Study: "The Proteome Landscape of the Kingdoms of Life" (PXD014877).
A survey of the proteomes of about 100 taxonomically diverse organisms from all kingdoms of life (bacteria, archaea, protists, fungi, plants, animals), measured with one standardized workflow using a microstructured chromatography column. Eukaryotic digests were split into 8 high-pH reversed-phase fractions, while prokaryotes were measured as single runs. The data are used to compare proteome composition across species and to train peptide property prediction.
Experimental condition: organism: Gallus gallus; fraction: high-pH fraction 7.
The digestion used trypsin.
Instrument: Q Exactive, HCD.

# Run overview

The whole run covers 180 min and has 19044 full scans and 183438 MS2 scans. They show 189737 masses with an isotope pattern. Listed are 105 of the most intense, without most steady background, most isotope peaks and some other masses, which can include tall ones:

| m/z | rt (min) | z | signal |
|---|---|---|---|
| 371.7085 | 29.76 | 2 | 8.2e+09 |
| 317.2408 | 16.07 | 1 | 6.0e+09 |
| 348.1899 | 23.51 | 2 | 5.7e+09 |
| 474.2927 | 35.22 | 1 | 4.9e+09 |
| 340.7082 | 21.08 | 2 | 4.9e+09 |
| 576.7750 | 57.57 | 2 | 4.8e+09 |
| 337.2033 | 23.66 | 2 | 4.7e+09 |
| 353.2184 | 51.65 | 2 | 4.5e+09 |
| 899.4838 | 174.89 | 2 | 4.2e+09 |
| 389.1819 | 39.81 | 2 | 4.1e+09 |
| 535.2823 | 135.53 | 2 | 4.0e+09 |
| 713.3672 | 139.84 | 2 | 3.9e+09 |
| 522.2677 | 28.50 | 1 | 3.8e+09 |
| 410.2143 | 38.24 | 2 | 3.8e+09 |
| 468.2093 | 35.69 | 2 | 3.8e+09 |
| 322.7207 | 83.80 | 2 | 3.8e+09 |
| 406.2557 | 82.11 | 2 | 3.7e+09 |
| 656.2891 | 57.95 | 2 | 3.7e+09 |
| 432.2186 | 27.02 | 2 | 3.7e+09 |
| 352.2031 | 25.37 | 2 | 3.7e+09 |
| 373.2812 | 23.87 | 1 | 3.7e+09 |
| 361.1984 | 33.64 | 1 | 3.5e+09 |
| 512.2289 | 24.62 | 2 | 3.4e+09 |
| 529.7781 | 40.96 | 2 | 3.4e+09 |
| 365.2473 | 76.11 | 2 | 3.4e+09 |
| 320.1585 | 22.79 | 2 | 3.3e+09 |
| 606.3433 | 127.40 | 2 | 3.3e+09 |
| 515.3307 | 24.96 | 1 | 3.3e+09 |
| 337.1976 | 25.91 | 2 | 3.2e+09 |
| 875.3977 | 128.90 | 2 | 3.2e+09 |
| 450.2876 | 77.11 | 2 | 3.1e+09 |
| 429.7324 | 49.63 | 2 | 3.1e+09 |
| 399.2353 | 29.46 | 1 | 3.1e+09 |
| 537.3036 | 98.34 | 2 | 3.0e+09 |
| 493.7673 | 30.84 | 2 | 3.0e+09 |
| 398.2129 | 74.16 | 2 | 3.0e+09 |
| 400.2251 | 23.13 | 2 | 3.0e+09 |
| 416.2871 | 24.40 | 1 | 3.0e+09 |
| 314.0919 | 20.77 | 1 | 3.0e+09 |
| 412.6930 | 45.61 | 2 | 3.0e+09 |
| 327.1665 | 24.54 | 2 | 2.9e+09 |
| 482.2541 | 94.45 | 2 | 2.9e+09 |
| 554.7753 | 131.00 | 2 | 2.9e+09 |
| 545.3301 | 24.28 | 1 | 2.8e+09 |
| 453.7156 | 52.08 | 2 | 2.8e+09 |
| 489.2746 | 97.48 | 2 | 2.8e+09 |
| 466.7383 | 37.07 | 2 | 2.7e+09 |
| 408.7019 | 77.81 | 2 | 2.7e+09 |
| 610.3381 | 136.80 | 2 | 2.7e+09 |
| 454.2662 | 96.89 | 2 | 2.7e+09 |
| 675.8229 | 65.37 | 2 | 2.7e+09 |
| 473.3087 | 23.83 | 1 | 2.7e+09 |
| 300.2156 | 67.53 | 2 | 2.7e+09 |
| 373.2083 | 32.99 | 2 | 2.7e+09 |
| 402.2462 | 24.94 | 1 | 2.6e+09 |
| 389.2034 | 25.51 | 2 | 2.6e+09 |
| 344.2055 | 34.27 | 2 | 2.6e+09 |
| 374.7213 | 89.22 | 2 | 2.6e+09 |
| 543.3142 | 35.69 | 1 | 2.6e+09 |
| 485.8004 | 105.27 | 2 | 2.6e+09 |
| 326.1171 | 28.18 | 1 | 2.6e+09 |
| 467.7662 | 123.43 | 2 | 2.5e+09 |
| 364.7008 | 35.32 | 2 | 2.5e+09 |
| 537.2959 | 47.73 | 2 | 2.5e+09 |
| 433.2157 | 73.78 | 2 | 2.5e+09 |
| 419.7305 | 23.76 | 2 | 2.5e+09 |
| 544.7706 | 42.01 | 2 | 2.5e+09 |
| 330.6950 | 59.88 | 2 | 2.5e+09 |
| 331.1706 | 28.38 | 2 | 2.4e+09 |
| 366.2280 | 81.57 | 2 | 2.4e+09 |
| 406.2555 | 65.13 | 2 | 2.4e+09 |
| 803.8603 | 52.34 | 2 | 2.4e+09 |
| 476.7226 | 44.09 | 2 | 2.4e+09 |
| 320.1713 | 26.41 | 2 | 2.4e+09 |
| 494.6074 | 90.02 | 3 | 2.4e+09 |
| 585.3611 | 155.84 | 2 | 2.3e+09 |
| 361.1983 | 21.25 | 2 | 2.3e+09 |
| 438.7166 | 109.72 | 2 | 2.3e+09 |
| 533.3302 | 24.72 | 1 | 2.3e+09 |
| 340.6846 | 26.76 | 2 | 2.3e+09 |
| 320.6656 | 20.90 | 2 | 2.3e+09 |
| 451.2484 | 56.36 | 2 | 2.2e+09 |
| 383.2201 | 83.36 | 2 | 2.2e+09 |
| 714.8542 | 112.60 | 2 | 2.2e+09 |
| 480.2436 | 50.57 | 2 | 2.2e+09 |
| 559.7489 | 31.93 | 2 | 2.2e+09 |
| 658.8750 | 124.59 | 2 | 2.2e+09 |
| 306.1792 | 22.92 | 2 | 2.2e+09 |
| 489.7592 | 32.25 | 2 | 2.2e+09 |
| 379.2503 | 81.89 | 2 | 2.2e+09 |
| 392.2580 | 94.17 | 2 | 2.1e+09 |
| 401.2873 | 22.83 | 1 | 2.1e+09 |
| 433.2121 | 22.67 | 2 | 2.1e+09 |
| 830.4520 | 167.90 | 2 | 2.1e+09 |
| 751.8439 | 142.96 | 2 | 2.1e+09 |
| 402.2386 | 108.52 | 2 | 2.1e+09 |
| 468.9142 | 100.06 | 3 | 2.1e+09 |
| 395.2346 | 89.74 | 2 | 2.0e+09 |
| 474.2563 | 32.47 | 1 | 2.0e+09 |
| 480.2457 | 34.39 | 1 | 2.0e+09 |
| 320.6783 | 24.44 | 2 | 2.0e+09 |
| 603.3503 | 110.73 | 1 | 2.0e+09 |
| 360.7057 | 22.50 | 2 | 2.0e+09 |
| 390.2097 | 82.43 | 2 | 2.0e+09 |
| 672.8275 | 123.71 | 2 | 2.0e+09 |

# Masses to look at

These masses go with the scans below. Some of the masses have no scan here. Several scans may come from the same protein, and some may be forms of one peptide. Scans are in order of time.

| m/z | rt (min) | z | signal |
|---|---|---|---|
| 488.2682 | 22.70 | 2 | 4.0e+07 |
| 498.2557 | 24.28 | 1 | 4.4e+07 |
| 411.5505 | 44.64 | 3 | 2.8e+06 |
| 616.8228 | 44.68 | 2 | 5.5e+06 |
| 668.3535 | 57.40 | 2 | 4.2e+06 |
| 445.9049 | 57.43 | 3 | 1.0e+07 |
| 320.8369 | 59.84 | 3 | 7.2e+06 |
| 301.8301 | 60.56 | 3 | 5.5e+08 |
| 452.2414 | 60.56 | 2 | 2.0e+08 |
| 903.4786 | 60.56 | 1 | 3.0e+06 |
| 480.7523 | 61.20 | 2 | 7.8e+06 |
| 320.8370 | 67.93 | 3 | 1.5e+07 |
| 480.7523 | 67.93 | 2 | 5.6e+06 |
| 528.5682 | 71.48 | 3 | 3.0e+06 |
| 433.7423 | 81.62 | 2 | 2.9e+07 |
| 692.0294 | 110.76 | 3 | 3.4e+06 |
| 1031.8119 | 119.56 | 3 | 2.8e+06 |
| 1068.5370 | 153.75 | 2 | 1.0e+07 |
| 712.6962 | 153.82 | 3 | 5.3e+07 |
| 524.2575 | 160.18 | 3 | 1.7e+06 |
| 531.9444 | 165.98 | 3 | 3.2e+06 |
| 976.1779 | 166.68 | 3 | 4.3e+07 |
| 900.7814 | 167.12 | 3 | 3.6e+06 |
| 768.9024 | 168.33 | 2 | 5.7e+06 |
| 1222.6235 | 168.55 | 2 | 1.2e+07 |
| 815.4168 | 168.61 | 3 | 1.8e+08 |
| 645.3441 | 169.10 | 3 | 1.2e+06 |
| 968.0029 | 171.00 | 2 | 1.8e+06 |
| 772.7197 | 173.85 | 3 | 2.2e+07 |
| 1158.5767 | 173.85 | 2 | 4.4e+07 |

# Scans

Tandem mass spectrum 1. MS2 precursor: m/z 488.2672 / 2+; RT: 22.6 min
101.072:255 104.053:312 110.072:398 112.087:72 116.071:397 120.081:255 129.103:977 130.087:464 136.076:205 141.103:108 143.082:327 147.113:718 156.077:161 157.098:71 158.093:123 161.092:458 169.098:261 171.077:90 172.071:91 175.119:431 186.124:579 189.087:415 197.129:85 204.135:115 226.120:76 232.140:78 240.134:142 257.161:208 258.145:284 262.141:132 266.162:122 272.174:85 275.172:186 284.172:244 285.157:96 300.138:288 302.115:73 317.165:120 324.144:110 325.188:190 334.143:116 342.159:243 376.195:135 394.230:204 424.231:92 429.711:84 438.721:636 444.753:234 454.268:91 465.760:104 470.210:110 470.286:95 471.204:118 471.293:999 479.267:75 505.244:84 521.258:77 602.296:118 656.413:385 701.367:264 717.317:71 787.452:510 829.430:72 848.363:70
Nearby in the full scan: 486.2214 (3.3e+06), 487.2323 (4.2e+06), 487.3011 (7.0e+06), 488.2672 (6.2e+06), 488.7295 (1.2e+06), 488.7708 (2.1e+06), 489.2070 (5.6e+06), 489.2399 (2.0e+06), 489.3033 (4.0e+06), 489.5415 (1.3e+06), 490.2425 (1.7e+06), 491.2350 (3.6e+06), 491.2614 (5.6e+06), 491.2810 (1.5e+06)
Annotation: 101.07 (Q immonium), 104.05 (M immonium), 129.10 (y1-H2O), 130.09 (y1-NH3), 147.11 (y1), 161.09 (a2), 171.08 (b2-H2O), 189.09 (b2), 197.13 (int PV), 257.16 (y2-H2O), 258.15 (y2-NH3), 275.17 (y2), 302.12 (b3-H2O), 317.17 (int MK[Carbamidomethyl]), 325.19 (int PVQ), 394.23 (y6 2+), 444.75 (y7 2+), 454.27 (y4-NH3), 471.29 (y4), 479.27 (parent-H2O 2+), 505.24 (b4), 602.30 (b5), 656.41 (y5), 701.37 (b6), 787.45 (y6), 829.43 (b7)
Proposed sequence: STMK[Carbamidomethyl]PVQK 0.75; alternatively other 0.25

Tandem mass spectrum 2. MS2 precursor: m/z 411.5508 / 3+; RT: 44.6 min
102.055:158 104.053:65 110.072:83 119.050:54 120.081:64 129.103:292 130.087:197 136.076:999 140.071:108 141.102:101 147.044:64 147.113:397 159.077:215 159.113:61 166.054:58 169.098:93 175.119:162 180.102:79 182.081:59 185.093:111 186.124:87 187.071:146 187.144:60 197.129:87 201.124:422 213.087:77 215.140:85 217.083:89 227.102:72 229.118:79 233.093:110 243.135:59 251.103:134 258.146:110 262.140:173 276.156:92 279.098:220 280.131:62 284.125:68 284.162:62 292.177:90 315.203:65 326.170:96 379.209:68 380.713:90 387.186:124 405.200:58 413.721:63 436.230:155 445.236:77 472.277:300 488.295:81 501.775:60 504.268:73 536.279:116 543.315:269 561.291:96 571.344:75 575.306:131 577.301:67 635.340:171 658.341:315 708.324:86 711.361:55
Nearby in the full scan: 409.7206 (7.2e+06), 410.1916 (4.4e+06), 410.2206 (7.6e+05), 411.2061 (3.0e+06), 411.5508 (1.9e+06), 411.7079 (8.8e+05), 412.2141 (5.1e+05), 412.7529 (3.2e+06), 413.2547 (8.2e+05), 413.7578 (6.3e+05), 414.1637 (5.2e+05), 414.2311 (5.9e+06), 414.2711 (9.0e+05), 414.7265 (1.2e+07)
Annotation: 102.06 (a1), 129.10 (y1-H2O), 130.09 (y1-NH3), 147.11 (y1), 213.09 (b2-H2O), 258.15 (y2-H2O), 276.16 (y2), 326.17 (b3-H2O), 380.71 (y6 2+), 387.19 (y3-H2O), 405.20 (y3), 436.23 (y7-H2O 2+), 445.24 (y7 2+), 501.78 (y8 2+), 504.27 (y4), 575.31 (y5), 658.34 (b5), 711.36 (b6-H2O)
Proposed sequence: ETIEK[Carbamidomethyl]AVEEK 0.90

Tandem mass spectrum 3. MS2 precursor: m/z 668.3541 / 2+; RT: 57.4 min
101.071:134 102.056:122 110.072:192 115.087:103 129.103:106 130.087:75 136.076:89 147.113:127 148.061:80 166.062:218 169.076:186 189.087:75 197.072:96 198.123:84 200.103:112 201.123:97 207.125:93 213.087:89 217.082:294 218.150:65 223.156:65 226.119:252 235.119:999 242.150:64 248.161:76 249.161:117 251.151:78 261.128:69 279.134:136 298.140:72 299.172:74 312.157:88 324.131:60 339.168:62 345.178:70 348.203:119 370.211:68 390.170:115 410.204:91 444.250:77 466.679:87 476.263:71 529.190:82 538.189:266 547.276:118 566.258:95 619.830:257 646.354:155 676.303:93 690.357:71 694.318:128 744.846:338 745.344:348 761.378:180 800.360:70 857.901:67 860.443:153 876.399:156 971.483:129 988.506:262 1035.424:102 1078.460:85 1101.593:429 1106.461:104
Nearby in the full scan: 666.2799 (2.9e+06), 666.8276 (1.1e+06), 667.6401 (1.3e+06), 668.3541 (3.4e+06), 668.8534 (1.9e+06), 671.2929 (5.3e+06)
Annotation: 101.07 (Q immonium), 110.07 (H immonium), 129.10 (y1-H2O), 130.09 (y1-NH3), 147.11 (y1), 207.13 (a2), 235.12 (b2), 248.16 (y2), 348.20 (b3), 476.26 (b4), 619.83 (y12 2+), 646.35 (y7), 690.36 (b6), 761.38 (y8), 860.44 (y9), 971.48 (y10-NH3), 988.51 (y10), 1101.59 (y11)
Proposed sequence: PHIQVDVGGGQTK 0.99

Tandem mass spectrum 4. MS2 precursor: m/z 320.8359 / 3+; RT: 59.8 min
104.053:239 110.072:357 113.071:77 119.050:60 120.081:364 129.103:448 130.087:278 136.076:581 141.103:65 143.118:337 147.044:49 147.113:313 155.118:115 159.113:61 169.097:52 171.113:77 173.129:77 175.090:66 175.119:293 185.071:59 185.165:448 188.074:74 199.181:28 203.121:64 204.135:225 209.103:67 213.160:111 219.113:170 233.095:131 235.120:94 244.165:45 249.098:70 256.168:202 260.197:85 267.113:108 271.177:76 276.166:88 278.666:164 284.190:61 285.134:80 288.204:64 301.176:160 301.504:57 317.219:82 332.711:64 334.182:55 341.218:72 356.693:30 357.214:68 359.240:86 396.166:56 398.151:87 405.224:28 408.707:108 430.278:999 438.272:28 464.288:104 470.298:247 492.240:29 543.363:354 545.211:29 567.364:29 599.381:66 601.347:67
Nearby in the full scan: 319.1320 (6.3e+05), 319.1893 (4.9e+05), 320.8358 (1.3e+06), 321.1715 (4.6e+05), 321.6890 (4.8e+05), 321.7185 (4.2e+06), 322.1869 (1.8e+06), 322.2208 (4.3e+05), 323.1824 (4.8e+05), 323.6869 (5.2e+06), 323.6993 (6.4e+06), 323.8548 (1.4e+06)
Annotation: 104.05 (M immonium), 110.07 (H immonium), 120.08 (F immonium), 129.10 (y1-H2O), 130.09 (y1-NH3), 147.11 (y1), 203.12 (a2), 204.14 (y3 2+), 260.20 (y2), 301.18 (y4 2+), 356.69 (y5-H2O 2+), 601.35 (y4)
Proposed sequence: VMEH[Carbamidomethyl]FIK 0.30; alternatively other 0.70

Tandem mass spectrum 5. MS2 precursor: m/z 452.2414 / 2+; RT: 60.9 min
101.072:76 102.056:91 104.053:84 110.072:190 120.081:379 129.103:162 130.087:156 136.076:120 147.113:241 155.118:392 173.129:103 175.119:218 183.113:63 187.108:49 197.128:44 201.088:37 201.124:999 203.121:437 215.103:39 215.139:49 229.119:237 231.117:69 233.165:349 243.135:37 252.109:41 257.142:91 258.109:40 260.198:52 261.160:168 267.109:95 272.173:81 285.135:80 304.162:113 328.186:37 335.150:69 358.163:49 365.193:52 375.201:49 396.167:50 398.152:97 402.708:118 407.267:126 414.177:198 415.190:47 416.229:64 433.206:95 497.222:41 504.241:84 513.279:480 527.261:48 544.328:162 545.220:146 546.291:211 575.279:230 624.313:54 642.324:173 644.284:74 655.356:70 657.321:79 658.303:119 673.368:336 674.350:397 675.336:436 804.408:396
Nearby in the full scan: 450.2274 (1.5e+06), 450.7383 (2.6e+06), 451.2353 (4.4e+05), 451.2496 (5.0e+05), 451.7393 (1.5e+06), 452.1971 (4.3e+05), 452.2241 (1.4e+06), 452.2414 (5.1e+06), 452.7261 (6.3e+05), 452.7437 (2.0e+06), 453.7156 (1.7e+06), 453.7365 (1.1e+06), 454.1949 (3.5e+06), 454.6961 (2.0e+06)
Annotation: 102.06 (E immonium), 104.05 (M immonium), 110.07 (H immonium), 120.08 (F immonium), 129.10 (y1-H2O), 130.09 (y1-NH3), 147.11 (y1), 203.12 (a2), 231.12 (b2), 260.20 (y2), 328.19 (y5-H2O 2+), 396.17 (int EHF-H2O), 398.15 (int MEH), 402.71 (y6 2+), 407.27 (y3), 414.18 (int EHF), 497.22 (b4), 527.26 (int EHFI), 544.33 (y4), 545.22 (int MEHF), 644.28 (b5), 655.36 (y5-H2O), 673.37 (y5), 804.41 (y6)
Proposed sequence: VMEHFIK 0.99

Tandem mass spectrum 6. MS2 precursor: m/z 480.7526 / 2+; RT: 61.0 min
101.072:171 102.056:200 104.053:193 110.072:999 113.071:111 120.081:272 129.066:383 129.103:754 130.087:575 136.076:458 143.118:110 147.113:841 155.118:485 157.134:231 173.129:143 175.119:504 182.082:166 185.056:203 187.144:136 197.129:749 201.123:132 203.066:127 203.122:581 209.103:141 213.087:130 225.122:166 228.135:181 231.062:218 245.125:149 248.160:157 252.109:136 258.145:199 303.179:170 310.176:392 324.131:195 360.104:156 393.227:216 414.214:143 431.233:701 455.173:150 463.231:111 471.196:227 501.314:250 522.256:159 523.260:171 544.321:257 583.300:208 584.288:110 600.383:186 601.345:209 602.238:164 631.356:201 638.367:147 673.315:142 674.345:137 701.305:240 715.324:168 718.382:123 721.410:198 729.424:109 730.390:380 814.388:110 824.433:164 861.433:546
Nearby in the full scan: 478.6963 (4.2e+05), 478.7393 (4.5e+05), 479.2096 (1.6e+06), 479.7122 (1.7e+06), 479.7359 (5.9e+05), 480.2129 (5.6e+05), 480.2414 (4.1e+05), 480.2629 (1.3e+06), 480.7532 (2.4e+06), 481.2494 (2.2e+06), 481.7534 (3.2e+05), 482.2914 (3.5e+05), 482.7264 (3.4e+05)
Against scan 5, this peptide measures about 57.02 Da heavier. Shared peaks include scan 5's y1. Shifted by that mass: that scan's b5 to 701.31, y4 to 601.35, y5 to 730.39, y6 to 861.43.
Annotation: 102.06 (E immonium), 104.05 (M immonium), 110.07 (H immonium), 120.08 (F immonium), 129.10 (y1-H2O), 130.09 (y1-NH3), 147.11 (y1), 203.12 (a2), 455.17 (int MEH[Carbamidomethyl]), 471.20 (int EH[Carbamidomethyl]F), 601.35 (y4), 602.24 (int MEH[Carbamidomethyl]F), 673.32 (a5), 701.31 (b5), 730.39 (y5), 814.39 (b6), 861.43 (y6)
Proposed sequence: VMEH[Carbamidomethyl]FIK 0.65; alternatively VME[Carbamidomethyl]HFIK 0.10; alternatively other 0.25

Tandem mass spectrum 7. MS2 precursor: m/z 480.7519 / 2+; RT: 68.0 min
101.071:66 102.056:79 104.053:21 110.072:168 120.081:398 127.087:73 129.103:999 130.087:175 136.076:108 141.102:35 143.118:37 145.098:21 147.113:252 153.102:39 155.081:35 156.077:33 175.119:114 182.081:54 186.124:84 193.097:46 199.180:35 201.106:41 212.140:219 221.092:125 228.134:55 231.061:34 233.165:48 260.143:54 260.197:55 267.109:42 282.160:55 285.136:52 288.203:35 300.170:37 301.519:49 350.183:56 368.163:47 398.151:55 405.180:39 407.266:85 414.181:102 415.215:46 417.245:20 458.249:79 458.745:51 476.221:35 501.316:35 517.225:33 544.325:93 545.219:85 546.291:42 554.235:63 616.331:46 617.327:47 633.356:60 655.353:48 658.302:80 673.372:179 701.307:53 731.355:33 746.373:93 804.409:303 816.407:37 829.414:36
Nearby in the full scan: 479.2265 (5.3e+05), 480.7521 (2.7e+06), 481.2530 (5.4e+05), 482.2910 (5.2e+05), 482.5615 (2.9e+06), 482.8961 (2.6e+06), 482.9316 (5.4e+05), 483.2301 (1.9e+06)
Against scan 5, the neutral mass is about 57.02 Da heavier. Shared peaks include scan 5's y1, y2, y3, y4, y5 and y6. Moved by the same mass: scan 5's b4 to 554.24, b5 to 701.31.
Annotation: 102.06 (E immonium), 104.05 (M immonium), 110.07 (H immonium), 120.08 (F immonium), 129.10 (a1), 130.09 (y1-NH3), 147.11 (y1), 260.14 (a2), 260.20 (y2), 267.11 (int EH), 285.14 (int HF), 398.15 (int MEH), 407.27 (y3), 414.18 (int EHF), 544.33 (y4), 545.22 (int MEHF), 554.24 (b4), 655.35 (y5-H2O), 673.37 (y5), 701.31 (b5), 804.41 (y6)
Proposed sequence: [Carbamidomethyl]-VMEHFIK 0.90

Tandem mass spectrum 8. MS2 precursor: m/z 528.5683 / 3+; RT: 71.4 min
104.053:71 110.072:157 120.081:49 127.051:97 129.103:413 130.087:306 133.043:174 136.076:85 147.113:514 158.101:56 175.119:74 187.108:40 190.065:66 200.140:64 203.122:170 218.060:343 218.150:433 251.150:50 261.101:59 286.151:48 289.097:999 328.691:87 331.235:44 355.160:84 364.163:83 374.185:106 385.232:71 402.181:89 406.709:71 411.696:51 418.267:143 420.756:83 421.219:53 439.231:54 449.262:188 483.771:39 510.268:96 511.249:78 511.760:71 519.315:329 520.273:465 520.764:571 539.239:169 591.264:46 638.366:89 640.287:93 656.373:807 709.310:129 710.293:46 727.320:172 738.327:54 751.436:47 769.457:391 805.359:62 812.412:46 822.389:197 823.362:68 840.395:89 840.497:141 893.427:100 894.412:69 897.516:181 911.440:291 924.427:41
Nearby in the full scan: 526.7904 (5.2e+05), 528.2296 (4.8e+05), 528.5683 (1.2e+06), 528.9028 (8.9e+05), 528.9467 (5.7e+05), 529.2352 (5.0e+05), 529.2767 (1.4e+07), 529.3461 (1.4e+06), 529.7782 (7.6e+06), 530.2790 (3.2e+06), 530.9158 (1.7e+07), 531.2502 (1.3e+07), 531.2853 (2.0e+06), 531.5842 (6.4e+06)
Annotation: 104.05 (M immonium), 120.08 (F immonium), 129.10 (y1-H2O), 130.09 (y1-NH3), 147.11 (y1), 203.12 (a2), 591.26 (y5), 710.29 (b12-H2O 2+), 738.33 (y6), 924.43 (y7)
Proposed sequence: MVNDAEK[Carboxymethyl]FAEEDK 0.40; alternatively other 0.60

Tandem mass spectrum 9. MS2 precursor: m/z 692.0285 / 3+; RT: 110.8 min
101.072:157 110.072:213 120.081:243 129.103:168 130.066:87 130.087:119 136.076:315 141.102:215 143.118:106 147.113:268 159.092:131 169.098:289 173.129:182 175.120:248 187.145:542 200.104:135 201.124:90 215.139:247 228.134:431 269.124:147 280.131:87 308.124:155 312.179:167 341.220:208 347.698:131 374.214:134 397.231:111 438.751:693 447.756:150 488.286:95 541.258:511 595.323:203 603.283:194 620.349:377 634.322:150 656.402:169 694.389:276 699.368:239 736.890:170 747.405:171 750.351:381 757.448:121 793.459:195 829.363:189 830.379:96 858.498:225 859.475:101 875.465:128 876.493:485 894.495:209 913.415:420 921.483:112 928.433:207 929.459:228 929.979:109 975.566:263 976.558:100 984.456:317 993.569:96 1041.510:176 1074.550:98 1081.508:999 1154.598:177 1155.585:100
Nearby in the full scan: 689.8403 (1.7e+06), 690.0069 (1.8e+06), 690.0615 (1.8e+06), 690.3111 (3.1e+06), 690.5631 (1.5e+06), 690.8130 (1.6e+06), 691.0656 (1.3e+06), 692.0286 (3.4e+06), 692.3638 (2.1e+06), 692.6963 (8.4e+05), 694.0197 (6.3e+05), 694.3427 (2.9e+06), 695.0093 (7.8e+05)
Annotation: 101.07 (Q immonium), 110.07 (H immonium), 120.08 (F immonium), 136.08 (Y immonium), 141.10 (int PA-CO), 169.10 (int PA), 173.13 (int VT-CO), 175.12 (y1), 200.10 (int AQ), 201.12 (int VT), 347.70 (b6 2+), 374.21 (y3), 397.23 (b7 2+), 438.75 (b8-H2O 2+), 447.76 (b8 2+), 488.29 (b9-H2O 2+), 541.26 (y9 2+), 595.32 (b5), 603.28 (y5), 694.39 (b6), 750.35 (y6), 793.46 (b7), 876.49 (b8-H2O), 894.50 (b8), 913.42 (y7), 975.57 (b9-H2O), 976.56 (b9-NH3), 984.46 (y8), 993.57 (b9), 1081.51 (y9)
Proposed sequence: K[Carboxymethyl]VTHAVVTVPAYFNDAQR 0.50; alternatively other 0.50

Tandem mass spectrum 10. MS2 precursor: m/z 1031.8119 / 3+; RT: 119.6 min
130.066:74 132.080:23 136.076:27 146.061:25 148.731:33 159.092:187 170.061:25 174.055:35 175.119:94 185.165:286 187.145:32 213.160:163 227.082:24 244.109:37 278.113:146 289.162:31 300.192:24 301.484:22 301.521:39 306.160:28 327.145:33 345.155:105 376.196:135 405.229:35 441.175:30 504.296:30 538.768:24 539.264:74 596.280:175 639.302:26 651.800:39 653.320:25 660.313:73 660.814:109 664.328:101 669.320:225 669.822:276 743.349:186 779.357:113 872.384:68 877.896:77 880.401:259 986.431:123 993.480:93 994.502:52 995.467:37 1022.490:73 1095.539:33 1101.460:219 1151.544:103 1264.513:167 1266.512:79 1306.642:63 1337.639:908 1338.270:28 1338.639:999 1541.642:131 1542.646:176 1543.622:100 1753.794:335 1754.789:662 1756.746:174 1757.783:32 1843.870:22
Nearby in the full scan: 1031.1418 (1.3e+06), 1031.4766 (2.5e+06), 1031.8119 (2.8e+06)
Annotation: none
Proposed sequence: no peptide assigned

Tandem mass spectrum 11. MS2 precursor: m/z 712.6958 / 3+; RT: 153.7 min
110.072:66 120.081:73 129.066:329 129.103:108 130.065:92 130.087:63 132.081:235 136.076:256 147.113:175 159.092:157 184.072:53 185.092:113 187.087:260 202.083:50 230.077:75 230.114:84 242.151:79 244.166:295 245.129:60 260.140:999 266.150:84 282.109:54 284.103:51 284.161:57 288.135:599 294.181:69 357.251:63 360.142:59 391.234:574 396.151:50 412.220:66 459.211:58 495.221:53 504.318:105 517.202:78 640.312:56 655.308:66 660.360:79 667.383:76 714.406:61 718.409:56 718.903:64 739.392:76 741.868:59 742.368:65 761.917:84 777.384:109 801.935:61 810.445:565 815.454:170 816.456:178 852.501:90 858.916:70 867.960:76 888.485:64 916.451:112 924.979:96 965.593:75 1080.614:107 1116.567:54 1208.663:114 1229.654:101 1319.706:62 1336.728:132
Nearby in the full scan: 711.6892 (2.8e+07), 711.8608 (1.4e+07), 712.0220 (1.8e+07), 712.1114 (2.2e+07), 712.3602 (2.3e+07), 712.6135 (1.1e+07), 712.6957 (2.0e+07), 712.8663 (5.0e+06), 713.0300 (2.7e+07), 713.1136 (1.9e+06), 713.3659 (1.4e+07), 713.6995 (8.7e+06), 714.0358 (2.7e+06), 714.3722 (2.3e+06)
Annotation: 120.08 (F immonium), 129.10 (y1-H2O), 130.09 (y1-NH3), 136.08 (Y immonium), 147.11 (y1), 159.09 (W immonium), 185.09 (int PS), 202.08 (int ND-CO), 230.08 (int ND), 245.13 (int PF), 260.14 (a2), 266.15 (int PSV-H2O), 284.16 (int PSV), 288.14 (b2), 294.18 (y2), 391.23 (y3), 412.22 (int PSVQ), 504.32 (y4), 517.20 (b4), 655.31 (int PSVQQD), 660.36 (y10-NH3 2+), 667.38 (y5), 718.41 (y11 2+), 761.92 (y12 2+), 801.94 (y13-NH3 2+), 810.45 (y13 2+), 852.50 (y6), 867.96 (y14 2+), 924.98 (y15 2+), 1080.61 (y8), 1208.66 (y9), 1319.71 (y10-NH3), 1336.73 (y10)
Proposed sequence: TWNDPSVQQDIK[Carbamidomethyl]YLPFK 0.90

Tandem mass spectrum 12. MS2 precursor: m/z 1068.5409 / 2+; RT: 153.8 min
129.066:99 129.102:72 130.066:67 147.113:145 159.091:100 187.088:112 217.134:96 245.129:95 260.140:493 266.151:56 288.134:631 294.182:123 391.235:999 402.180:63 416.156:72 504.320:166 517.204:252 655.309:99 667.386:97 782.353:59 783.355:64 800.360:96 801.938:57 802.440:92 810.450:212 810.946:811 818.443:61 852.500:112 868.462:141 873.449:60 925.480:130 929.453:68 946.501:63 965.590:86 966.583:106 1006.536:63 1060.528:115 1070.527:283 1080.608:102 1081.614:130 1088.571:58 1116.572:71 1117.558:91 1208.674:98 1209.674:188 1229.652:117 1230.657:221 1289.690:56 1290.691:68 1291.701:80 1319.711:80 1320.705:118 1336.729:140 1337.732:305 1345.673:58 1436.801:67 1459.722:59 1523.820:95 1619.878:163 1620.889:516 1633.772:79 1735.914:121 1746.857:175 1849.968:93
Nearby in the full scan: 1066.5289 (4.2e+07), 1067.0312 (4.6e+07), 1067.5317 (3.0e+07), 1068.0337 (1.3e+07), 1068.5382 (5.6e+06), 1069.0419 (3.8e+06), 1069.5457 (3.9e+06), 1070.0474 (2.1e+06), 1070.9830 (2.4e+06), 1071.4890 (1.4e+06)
The same neutral mass as scan 11, in a different charge state and at about the same time. Shared peaks include scan 11's y3, y4, y5, y6, y8, y9, y10 and y13 2+.
Annotation: 129.10 (y1-H2O), 147.11 (y1), 159.09 (W immonium), 217.13 (int PF-CO), 245.13 (int PF), 260.14 (a2), 288.13 (b2), 294.18 (y2), 391.24 (y3), 402.18 (b3), 416.16 (int WND), 504.32 (y4), 517.20 (b4), 655.31 (int PSVQQD), 667.39 (y5), 782.35 (b7-H2O), 800.36 (b7), 801.94 (y13-NH3 2+), 802.44 (y13-NH3 2+ 13C), 810.45 (y13 2+), 852.50 (y6), 965.59 (y7), 1080.61 (y8), 1081.61 (y8 13C), 1208.67 (y9), 1319.71 (y10-NH3), 1320.71 (y10-NH3 13C), 1336.73 (y10), 1619.88 (y13)
Proposed sequence: TWNDPSVQQDIK[Carbamidomethyl]YLPFK 0.90

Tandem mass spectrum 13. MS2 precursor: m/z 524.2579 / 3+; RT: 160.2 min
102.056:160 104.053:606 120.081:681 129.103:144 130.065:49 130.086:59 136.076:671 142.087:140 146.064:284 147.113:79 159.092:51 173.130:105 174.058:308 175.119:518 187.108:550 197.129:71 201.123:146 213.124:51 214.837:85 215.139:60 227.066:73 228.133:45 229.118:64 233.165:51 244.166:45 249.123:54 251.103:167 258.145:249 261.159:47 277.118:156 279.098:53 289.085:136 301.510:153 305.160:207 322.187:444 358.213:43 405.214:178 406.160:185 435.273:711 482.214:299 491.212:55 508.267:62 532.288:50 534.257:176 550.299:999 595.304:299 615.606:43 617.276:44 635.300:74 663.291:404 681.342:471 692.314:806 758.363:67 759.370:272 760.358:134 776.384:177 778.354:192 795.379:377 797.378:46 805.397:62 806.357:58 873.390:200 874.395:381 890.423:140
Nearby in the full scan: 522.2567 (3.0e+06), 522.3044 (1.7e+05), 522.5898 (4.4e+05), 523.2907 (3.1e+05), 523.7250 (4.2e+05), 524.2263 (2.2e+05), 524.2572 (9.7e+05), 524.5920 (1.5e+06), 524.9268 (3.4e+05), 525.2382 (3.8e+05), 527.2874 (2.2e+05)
Annotation: 102.06 (E immonium), 104.05 (M immonium), 120.08 (F immonium), 175.12 (y1), 201.12 (int DL-CO), 228.13 (int LN), 229.12 (int DL), 233.17 (int LF-CO), 249.12 (int FE-CO), 258.15 (b2), 261.16 (int LF), 277.12 (int FE), 305.16 (y2-NH3), 322.19 (y2), 405.21 (b3), 406.16 (int FEE), 435.27 (y3), 532.29 (y4-H2O), 534.26 (b4), 550.30 (y4), 681.34 (y5), 776.38 (b6), 778.35 (y6-NH3), 795.38 (y6), 890.42 (b7)
Proposed sequence: AK[Carboxymethyl]FEELNMDLFR 0.75; alternatively other 0.25

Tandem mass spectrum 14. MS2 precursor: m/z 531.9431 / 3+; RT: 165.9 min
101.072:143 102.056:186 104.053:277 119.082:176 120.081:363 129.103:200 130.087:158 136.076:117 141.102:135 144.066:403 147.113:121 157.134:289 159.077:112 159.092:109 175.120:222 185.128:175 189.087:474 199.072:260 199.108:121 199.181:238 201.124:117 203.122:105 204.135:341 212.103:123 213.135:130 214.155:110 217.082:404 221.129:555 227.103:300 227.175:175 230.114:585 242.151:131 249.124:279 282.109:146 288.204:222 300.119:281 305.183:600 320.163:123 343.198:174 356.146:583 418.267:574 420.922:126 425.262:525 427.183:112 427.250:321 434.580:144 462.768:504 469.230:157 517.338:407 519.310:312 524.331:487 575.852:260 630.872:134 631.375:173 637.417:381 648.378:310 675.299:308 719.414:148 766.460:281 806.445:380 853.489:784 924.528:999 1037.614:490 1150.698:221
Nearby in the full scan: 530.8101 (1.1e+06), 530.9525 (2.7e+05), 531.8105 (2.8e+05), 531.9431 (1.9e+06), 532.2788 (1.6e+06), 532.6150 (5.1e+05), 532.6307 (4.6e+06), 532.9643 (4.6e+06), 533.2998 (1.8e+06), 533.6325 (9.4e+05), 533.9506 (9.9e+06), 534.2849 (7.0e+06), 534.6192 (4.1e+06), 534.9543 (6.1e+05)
Annotation: none
Proposed sequence: not identified

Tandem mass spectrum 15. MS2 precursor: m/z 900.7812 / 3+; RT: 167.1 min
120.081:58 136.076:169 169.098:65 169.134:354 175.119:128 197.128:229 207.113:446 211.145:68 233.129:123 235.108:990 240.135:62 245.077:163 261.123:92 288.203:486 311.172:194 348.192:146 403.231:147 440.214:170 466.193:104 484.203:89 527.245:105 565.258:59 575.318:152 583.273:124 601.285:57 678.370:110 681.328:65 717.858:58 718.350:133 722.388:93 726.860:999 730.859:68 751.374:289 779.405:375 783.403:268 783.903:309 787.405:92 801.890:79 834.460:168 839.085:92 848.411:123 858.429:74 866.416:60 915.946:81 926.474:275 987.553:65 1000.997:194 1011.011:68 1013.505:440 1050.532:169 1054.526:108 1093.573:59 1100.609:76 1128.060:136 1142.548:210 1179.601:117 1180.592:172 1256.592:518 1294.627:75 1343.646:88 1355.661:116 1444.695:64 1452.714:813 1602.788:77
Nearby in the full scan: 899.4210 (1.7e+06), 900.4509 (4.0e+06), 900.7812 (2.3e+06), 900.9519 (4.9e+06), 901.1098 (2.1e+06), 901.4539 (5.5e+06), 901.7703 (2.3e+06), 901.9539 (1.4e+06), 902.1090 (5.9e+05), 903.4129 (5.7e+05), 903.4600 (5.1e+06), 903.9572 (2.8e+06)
Annotation: 120.08 (F immonium), 136.08 (Y immonium), 175.12 (y1), 245.08 (b2), 484.20 (b5-H2O), 583.27 (b6-H2O), 601.29 (b6), 678.37 (y5), 801.89 (y14 2+), 834.46 (y7), 858.43 (y15 2+), 915.95 (y16 2+), 1001.00 (y18 2+), 1050.53 (y19 2+), 1180.59 (y10), 1343.65 (y11), 1444.70 (y12)
Proposed sequence: EDVGTVVGIDLGTTYSC[Carbamidomethyl]VGVFK[Carbamidomethyl]NGR 0.70; alternatively other 0.30

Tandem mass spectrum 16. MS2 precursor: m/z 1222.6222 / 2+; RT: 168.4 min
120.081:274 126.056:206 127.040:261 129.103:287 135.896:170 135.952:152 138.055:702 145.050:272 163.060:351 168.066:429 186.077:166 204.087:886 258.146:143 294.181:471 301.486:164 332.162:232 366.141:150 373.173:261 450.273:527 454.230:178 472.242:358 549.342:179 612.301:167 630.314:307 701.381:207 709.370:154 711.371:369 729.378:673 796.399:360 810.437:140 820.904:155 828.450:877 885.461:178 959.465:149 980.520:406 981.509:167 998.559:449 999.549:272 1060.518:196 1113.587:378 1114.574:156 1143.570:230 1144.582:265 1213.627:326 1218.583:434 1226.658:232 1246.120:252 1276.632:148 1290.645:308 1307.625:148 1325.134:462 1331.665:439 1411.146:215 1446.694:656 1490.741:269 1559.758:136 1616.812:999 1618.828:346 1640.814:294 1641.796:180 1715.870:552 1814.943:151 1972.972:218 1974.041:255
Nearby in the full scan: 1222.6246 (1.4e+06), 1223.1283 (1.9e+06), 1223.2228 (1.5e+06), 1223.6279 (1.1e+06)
Annotation: 120.08 (F immonium), 129.10 (y1-H2O), 258.15 (b2), 294.18 (y2), 373.17 (b3), 450.27 (y4), 454.23 (b4-H2O), 472.24 (b4), 549.34 (y5), 612.30 (b6-H2O), 630.31 (b6), 701.38 (a7), 709.37 (y6), 711.37 (b7-H2O), 729.38 (b7), 796.40 (y7), 810.44 (b8-H2O), 828.45 (b8), 885.46 (b9), 959.47 (y8), 981.51 (b10-NH3), 998.56 (b10), 1060.52 (y9), 1113.59 (b11), 1143.57 (y10-H2O), 1144.58 (y10-H2O 13C), 1213.63 (parent-H2O 2+), 1218.58 (y11), 1226.66 (b12), 1331.67 (y12), 1446.69 (y13), 1559.76 (y14), 1616.81 (y15), 1715.87 (y16), 1814.94 (y17)
Proposed sequence: KEDVGTVVGIDLGTTYSC[Carbamidomethyl]VGVFK 0.99

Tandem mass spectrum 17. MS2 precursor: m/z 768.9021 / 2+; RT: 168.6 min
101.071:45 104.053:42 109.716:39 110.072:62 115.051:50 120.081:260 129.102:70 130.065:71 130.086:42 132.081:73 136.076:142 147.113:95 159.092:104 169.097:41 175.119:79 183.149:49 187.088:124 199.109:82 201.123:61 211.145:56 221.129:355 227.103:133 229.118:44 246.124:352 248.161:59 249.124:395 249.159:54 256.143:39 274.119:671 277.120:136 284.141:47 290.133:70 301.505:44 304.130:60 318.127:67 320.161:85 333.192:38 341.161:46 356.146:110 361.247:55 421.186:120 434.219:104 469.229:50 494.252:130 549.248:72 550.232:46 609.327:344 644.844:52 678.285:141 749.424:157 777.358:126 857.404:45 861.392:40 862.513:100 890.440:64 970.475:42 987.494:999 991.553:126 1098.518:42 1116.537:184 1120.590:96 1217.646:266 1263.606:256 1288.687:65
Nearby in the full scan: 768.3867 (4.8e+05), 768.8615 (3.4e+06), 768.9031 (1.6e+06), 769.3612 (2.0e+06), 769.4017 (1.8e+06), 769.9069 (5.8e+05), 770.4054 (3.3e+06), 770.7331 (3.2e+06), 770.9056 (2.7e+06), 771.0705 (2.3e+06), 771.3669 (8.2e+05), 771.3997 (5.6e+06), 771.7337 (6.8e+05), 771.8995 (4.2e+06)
Annotation: 104.05 (M immonium), 120.08 (F immonium), 129.10 (y1-H2O), 130.09 (y1-NH3), 147.11 (y1), 221.13 (a2), 248.16 (y2), 249.12 (b2), 320.16 (b3), 356.15 (int PEE), 361.25 (y3), 469.23 (int PEEI), 609.33 (y11 2+), 644.84 (y12 2+), 749.42 (y7), 857.40 (b8-H2O), 862.51 (y8), 991.55 (y9), 1120.59 (y10), 1217.65 (y11), 1288.69 (y12)
Proposed sequence: TFAPEEISAMVLTK 0.99
Probable co-eluting peptide: SWFEPLVEDMQR (2+, m/z 768.87): 175.12 (y1), 274.12 (b2), 421.19 (b3), 434.22 (y3), 549.25 (y4), 550.23 (b4), 678.29 (y5), 777.36 (y6), 890.44 (y7), 987.49 (y8), 1116.54 (y9), 1263.61 (y10)

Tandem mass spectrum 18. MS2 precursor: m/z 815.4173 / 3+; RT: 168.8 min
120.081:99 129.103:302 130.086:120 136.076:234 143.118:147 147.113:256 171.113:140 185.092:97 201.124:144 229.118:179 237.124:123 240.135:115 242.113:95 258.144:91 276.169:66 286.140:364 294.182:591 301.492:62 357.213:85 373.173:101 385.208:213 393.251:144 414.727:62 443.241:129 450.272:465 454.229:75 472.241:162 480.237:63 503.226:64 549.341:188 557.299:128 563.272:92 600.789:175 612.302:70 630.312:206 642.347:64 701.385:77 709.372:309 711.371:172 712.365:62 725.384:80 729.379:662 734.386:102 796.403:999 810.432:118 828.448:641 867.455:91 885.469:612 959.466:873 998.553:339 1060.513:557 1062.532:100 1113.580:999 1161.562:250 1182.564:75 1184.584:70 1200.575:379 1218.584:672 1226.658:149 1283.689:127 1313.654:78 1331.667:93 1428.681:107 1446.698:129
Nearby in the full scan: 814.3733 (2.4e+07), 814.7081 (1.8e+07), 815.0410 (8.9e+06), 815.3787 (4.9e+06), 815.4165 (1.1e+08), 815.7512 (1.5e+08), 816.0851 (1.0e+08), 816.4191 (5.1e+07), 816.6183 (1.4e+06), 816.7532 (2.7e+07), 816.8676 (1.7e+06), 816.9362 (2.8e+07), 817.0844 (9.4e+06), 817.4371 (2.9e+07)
Same neutral mass as scan 16, at another charge and at about the same time. The peaks in common include scan 16's y5, y6, y7, y8, y9, y11, y12 and y13.
Annotation: 120.08 (F immonium), 129.10 (y1-H2O), 130.09 (y1-NH3), 136.08 (Y immonium), 143.12 (int GI-CO), 147.11 (y1), 171.11 (int GI), 201.12 (int TV), 229.12 (int ID), 240.14 (b2-H2O), 258.14 (b2), 276.17 (y2-H2O), 286.14 (int GID), 294.18 (y2), 357.21 (int VGTV), 373.17 (b3), 385.21 (int VGID), 393.25 (y3), 414.73 (b8 2+), 443.24 (b9 2+), 450.27 (y4), 454.23 (b4-H2O), 472.24 (b4), 480.24 (y8 2+), 549.34 (y5), 557.30 (b11 2+), 600.79 (y11-H2O 2+), 612.30 (b6-H2O), 630.31 (b6), 642.35 (b13 2+), 701.39 (a7), 709.37 (y6), 711.37 (b7-H2O), 729.38 (b7), 734.39 (b15-H2O 2+), 796.40 (y7), 810.43 (b8-H2O), 828.45 (b8), 867.46 (b9-H2O), 885.47 (b9), 959.47 (y8), 998.55 (b10), 1060.51 (y9), 1113.58 (b11), 1161.56 (y10), 1200.58 (y11-H2O), 1218.58 (y11), 1226.66 (b12), 1283.69 (b13), 1313.65 (y12-H2O), 1331.67 (y12), 1428.68 (y13-H2O), 1446.70 (y13)
Proposed sequence: KEDVGTVVGIDLGTTYSC[Carbamidomethyl]VGVFK 0.99

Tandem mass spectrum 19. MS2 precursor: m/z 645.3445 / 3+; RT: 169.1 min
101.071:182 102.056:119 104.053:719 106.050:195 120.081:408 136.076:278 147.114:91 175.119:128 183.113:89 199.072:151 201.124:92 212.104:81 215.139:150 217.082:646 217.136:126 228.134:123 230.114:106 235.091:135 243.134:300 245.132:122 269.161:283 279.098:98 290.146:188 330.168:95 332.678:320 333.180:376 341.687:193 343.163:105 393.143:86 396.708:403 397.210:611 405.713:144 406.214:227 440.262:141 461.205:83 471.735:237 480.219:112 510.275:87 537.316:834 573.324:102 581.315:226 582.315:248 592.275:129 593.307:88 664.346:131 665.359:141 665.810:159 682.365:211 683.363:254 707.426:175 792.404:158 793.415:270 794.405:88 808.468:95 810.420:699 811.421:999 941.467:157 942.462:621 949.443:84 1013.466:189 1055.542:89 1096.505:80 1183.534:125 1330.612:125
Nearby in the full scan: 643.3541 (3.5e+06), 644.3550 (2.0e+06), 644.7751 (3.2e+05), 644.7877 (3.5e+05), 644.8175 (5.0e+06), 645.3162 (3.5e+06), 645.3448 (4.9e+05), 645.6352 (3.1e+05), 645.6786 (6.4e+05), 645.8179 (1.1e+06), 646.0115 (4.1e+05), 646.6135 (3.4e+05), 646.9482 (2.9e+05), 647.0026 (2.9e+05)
Annotation: 120.08 (F immonium), 175.12 (y1), 269.16 (y5 2+), 440.26 (y4), 480.22 (b4), 510.28 (y10-NH3 2+), 537.32 (y5), 593.31 (b5), 707.43 (y7), 808.47 (y8), 1013.47 (b9)
Proposed sequence: DNHLLGTFDLTGIPPAPR 0.90

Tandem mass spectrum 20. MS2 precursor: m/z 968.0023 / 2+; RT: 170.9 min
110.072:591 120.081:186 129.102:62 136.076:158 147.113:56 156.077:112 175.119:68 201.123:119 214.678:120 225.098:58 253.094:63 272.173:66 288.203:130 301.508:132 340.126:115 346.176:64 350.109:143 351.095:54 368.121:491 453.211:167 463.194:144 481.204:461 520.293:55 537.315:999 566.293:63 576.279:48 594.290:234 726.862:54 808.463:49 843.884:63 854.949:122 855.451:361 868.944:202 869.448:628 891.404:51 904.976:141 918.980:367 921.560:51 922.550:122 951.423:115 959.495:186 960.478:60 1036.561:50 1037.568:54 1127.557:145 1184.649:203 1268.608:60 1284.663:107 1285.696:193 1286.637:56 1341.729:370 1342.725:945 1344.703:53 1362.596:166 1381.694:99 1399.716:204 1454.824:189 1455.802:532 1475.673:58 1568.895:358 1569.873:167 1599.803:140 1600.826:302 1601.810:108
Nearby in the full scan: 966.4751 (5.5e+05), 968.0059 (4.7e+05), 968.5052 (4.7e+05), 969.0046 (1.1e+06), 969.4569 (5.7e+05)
Compared with scan 19, this peptide measures about 0.98 Da heavier. Shared peaks include that scan's y1, y5 and y8. Moved by the same mass: scan 19's b4 to 481.20, b5 to 594.29.
Annotation: 110.07 (H immonium), 120.08 (F immonium), 175.12 (y1), 272.17 (y2), 340.13 (a3), 350.11 (b3-H2O), 351.10 (b3-NH3), 368.12 (b3), 453.21 (a4), 463.19 (b4-H2O), 481.20 (b4), 520.29 (y5-NH3), 537.32 (y5), 566.29 (a5), 576.28 (b5-H2O), 594.29 (b5), 808.46 (y8), 921.56 (y9), 959.50 (parent-NH3 2+), 1036.56 (y10), 1037.57 (y10 13C), 1127.56 (b10), 1341.73 (y13), 1454.82 (y14)
Proposed sequence: DN[Deamidated]HLLGTFDLTGIPPAPR 0.95

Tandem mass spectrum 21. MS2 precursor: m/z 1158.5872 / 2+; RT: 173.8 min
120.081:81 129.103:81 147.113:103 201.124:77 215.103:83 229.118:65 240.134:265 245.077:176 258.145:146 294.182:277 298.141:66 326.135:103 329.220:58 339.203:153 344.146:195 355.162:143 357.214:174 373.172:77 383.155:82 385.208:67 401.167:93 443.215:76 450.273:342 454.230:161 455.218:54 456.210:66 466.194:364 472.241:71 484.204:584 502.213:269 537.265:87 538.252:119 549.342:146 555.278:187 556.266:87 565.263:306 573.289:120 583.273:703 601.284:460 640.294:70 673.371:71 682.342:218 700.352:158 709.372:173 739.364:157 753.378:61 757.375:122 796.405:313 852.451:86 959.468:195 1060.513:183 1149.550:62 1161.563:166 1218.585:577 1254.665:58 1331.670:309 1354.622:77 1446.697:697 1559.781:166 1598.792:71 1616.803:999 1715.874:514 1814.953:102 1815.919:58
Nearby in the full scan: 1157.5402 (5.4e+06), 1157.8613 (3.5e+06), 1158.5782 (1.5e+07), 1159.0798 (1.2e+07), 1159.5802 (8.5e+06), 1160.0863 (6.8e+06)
Compared with scan 16, the neutral mass is about 128.07 Da lighter. The peaks in common include that scan's y9, y11, y12, y13, y14, y15, y16 and y17. Shifted by that mass: that scan's b9 to 757.38 (b8 here).
Annotation: 120.08 (F immonium), 129.10 (y1-H2O), 147.11 (y1), 201.12 (int TV), 215.10 (int DV), 229.12 (int ID), 240.13 (int VGT-H2O), 245.08 (b2), 258.15 (int VGT), 294.18 (y2), 326.14 (b3-H2O), 344.15 (b3), 357.21 (int VGTV), 373.17 (a4), 383.16 (b4-H2O), 385.21 (int VGID), 401.17 (b4), 450.27 (y4), 484.20 (b5-H2O), 502.21 (b5), 549.34 (y5), 573.29 (a6), 583.27 (b6-H2O), 601.28 (b6), 682.34 (b7-H2O), 700.35 (b7), 709.37 (y6), 739.36 (b8-H2O), 757.38 (b8), 796.41 (y7), 852.45 (b9-H2O), 959.47 (y8), 1060.51 (y9), 1161.56 (y10), 1218.59 (y11), 1331.67 (y12), 1446.70 (y13), 1559.78 (y14), 1598.79 (y15-H2O), 1616.80 (y15), 1715.87 (y16), 1814.95 (y17)
Proposed sequence: EDVGTVVGIDLGTTYSC[Carbamidomethyl]VGVFK 0.90

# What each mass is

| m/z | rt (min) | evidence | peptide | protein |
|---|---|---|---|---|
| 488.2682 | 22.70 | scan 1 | STMK[Carbamidomethyl]PVQK (uncertain) | HSPA5, if the peptide is right |
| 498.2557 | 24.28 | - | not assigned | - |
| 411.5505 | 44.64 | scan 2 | ETIEK[Carbamidomethyl]AVEEK | HSPA5 |
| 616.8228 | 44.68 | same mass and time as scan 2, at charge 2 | ETIEK[Carbamidomethyl]AVEEK | HSPA5 |
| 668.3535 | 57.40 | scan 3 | PHIQVDVGGGQTK | HSPA5 |
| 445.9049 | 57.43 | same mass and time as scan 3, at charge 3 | PHIQVDVGGGQTK | HSPA5 |
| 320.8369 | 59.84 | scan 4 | VMEH[Carbamidomethyl]FIK (only a guess) | HSPA5, if the peptide is right |
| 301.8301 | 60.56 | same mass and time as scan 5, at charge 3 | VMEHFIK | HSPA5 |
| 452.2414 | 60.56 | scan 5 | VMEHFIK | HSPA5 |
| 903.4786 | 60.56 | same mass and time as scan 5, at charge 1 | VMEHFIK | HSPA5 |
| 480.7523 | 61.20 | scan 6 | VMEH[Carbamidomethyl]FIK (uncertain) | HSPA5, if the peptide is right |
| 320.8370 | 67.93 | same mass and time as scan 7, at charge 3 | [Carbamidomethyl]-VMEHFIK | HSPA5 |
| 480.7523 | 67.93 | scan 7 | [Carbamidomethyl]-VMEHFIK | HSPA5 |
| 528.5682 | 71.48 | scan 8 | MVNDAEK[Carboxymethyl]FAEEDK (only a guess) | HSPA5, if the peptide is right |
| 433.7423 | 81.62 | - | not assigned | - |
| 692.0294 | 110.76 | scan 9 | K[Carboxymethyl]VTHAVVTVPAYFNDAQR (only a guess) | HSPA5 (or a close relative), if the peptide is right |
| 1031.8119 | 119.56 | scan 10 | not assigned | - |
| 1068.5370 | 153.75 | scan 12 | TWNDPSVQQDIK[Carbamidomethyl]YLPFK | HSPA5 |
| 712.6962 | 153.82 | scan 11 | TWNDPSVQQDIK[Carbamidomethyl]YLPFK | HSPA5 |
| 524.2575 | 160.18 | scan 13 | AK[Carboxymethyl]FEELNMDLFR (uncertain) | HSPA5 (or a close relative), if the peptide is right |
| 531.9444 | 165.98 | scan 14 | not assigned | - |
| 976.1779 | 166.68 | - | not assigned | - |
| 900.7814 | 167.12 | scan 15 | EDVGTVVGIDLGTTYSC[Carbamidomethyl]VGVFK[Carbamidomethyl]NGR (uncertain) | HSPA5, if the peptide is right |
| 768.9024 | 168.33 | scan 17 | TFAPEEISAMVLTK | HSPA5 |
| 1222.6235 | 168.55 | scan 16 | KEDVGTVVGIDLGTTYSC[Carbamidomethyl]VGVFK | HSPA5 |
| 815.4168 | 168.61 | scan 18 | KEDVGTVVGIDLGTTYSC[Carbamidomethyl]VGVFK | HSPA5 |
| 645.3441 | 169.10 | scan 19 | DNHLLGTFDLTGIPPAPR | HSPA5 |
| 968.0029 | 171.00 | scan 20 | DN[Deamidated]HLLGTFDLTGIPPAPR | HSPA5 |
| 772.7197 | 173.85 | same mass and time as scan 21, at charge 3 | EDVGTVVGIDLGTTYSC[Carbamidomethyl]VGVFK | HSPA5 |
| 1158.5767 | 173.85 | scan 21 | EDVGTVVGIDLGTTYSC[Carbamidomethyl]VGVFK | HSPA5 |

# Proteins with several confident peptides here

- Scans 2, 3, 5, 7, 11, 12, 16, 17, 18, 19, 20 and 21: 8 peptides of Endoplasmic reticulum chaperone BiP (HSPA5, Q90593). These scans cover residues 22-44, 100-116, 124-150, 260-266, 473-490 and 590-599 of its 652 residues. Scans 1, 4, 6, 8, 9, 13 and 15 may belong here too.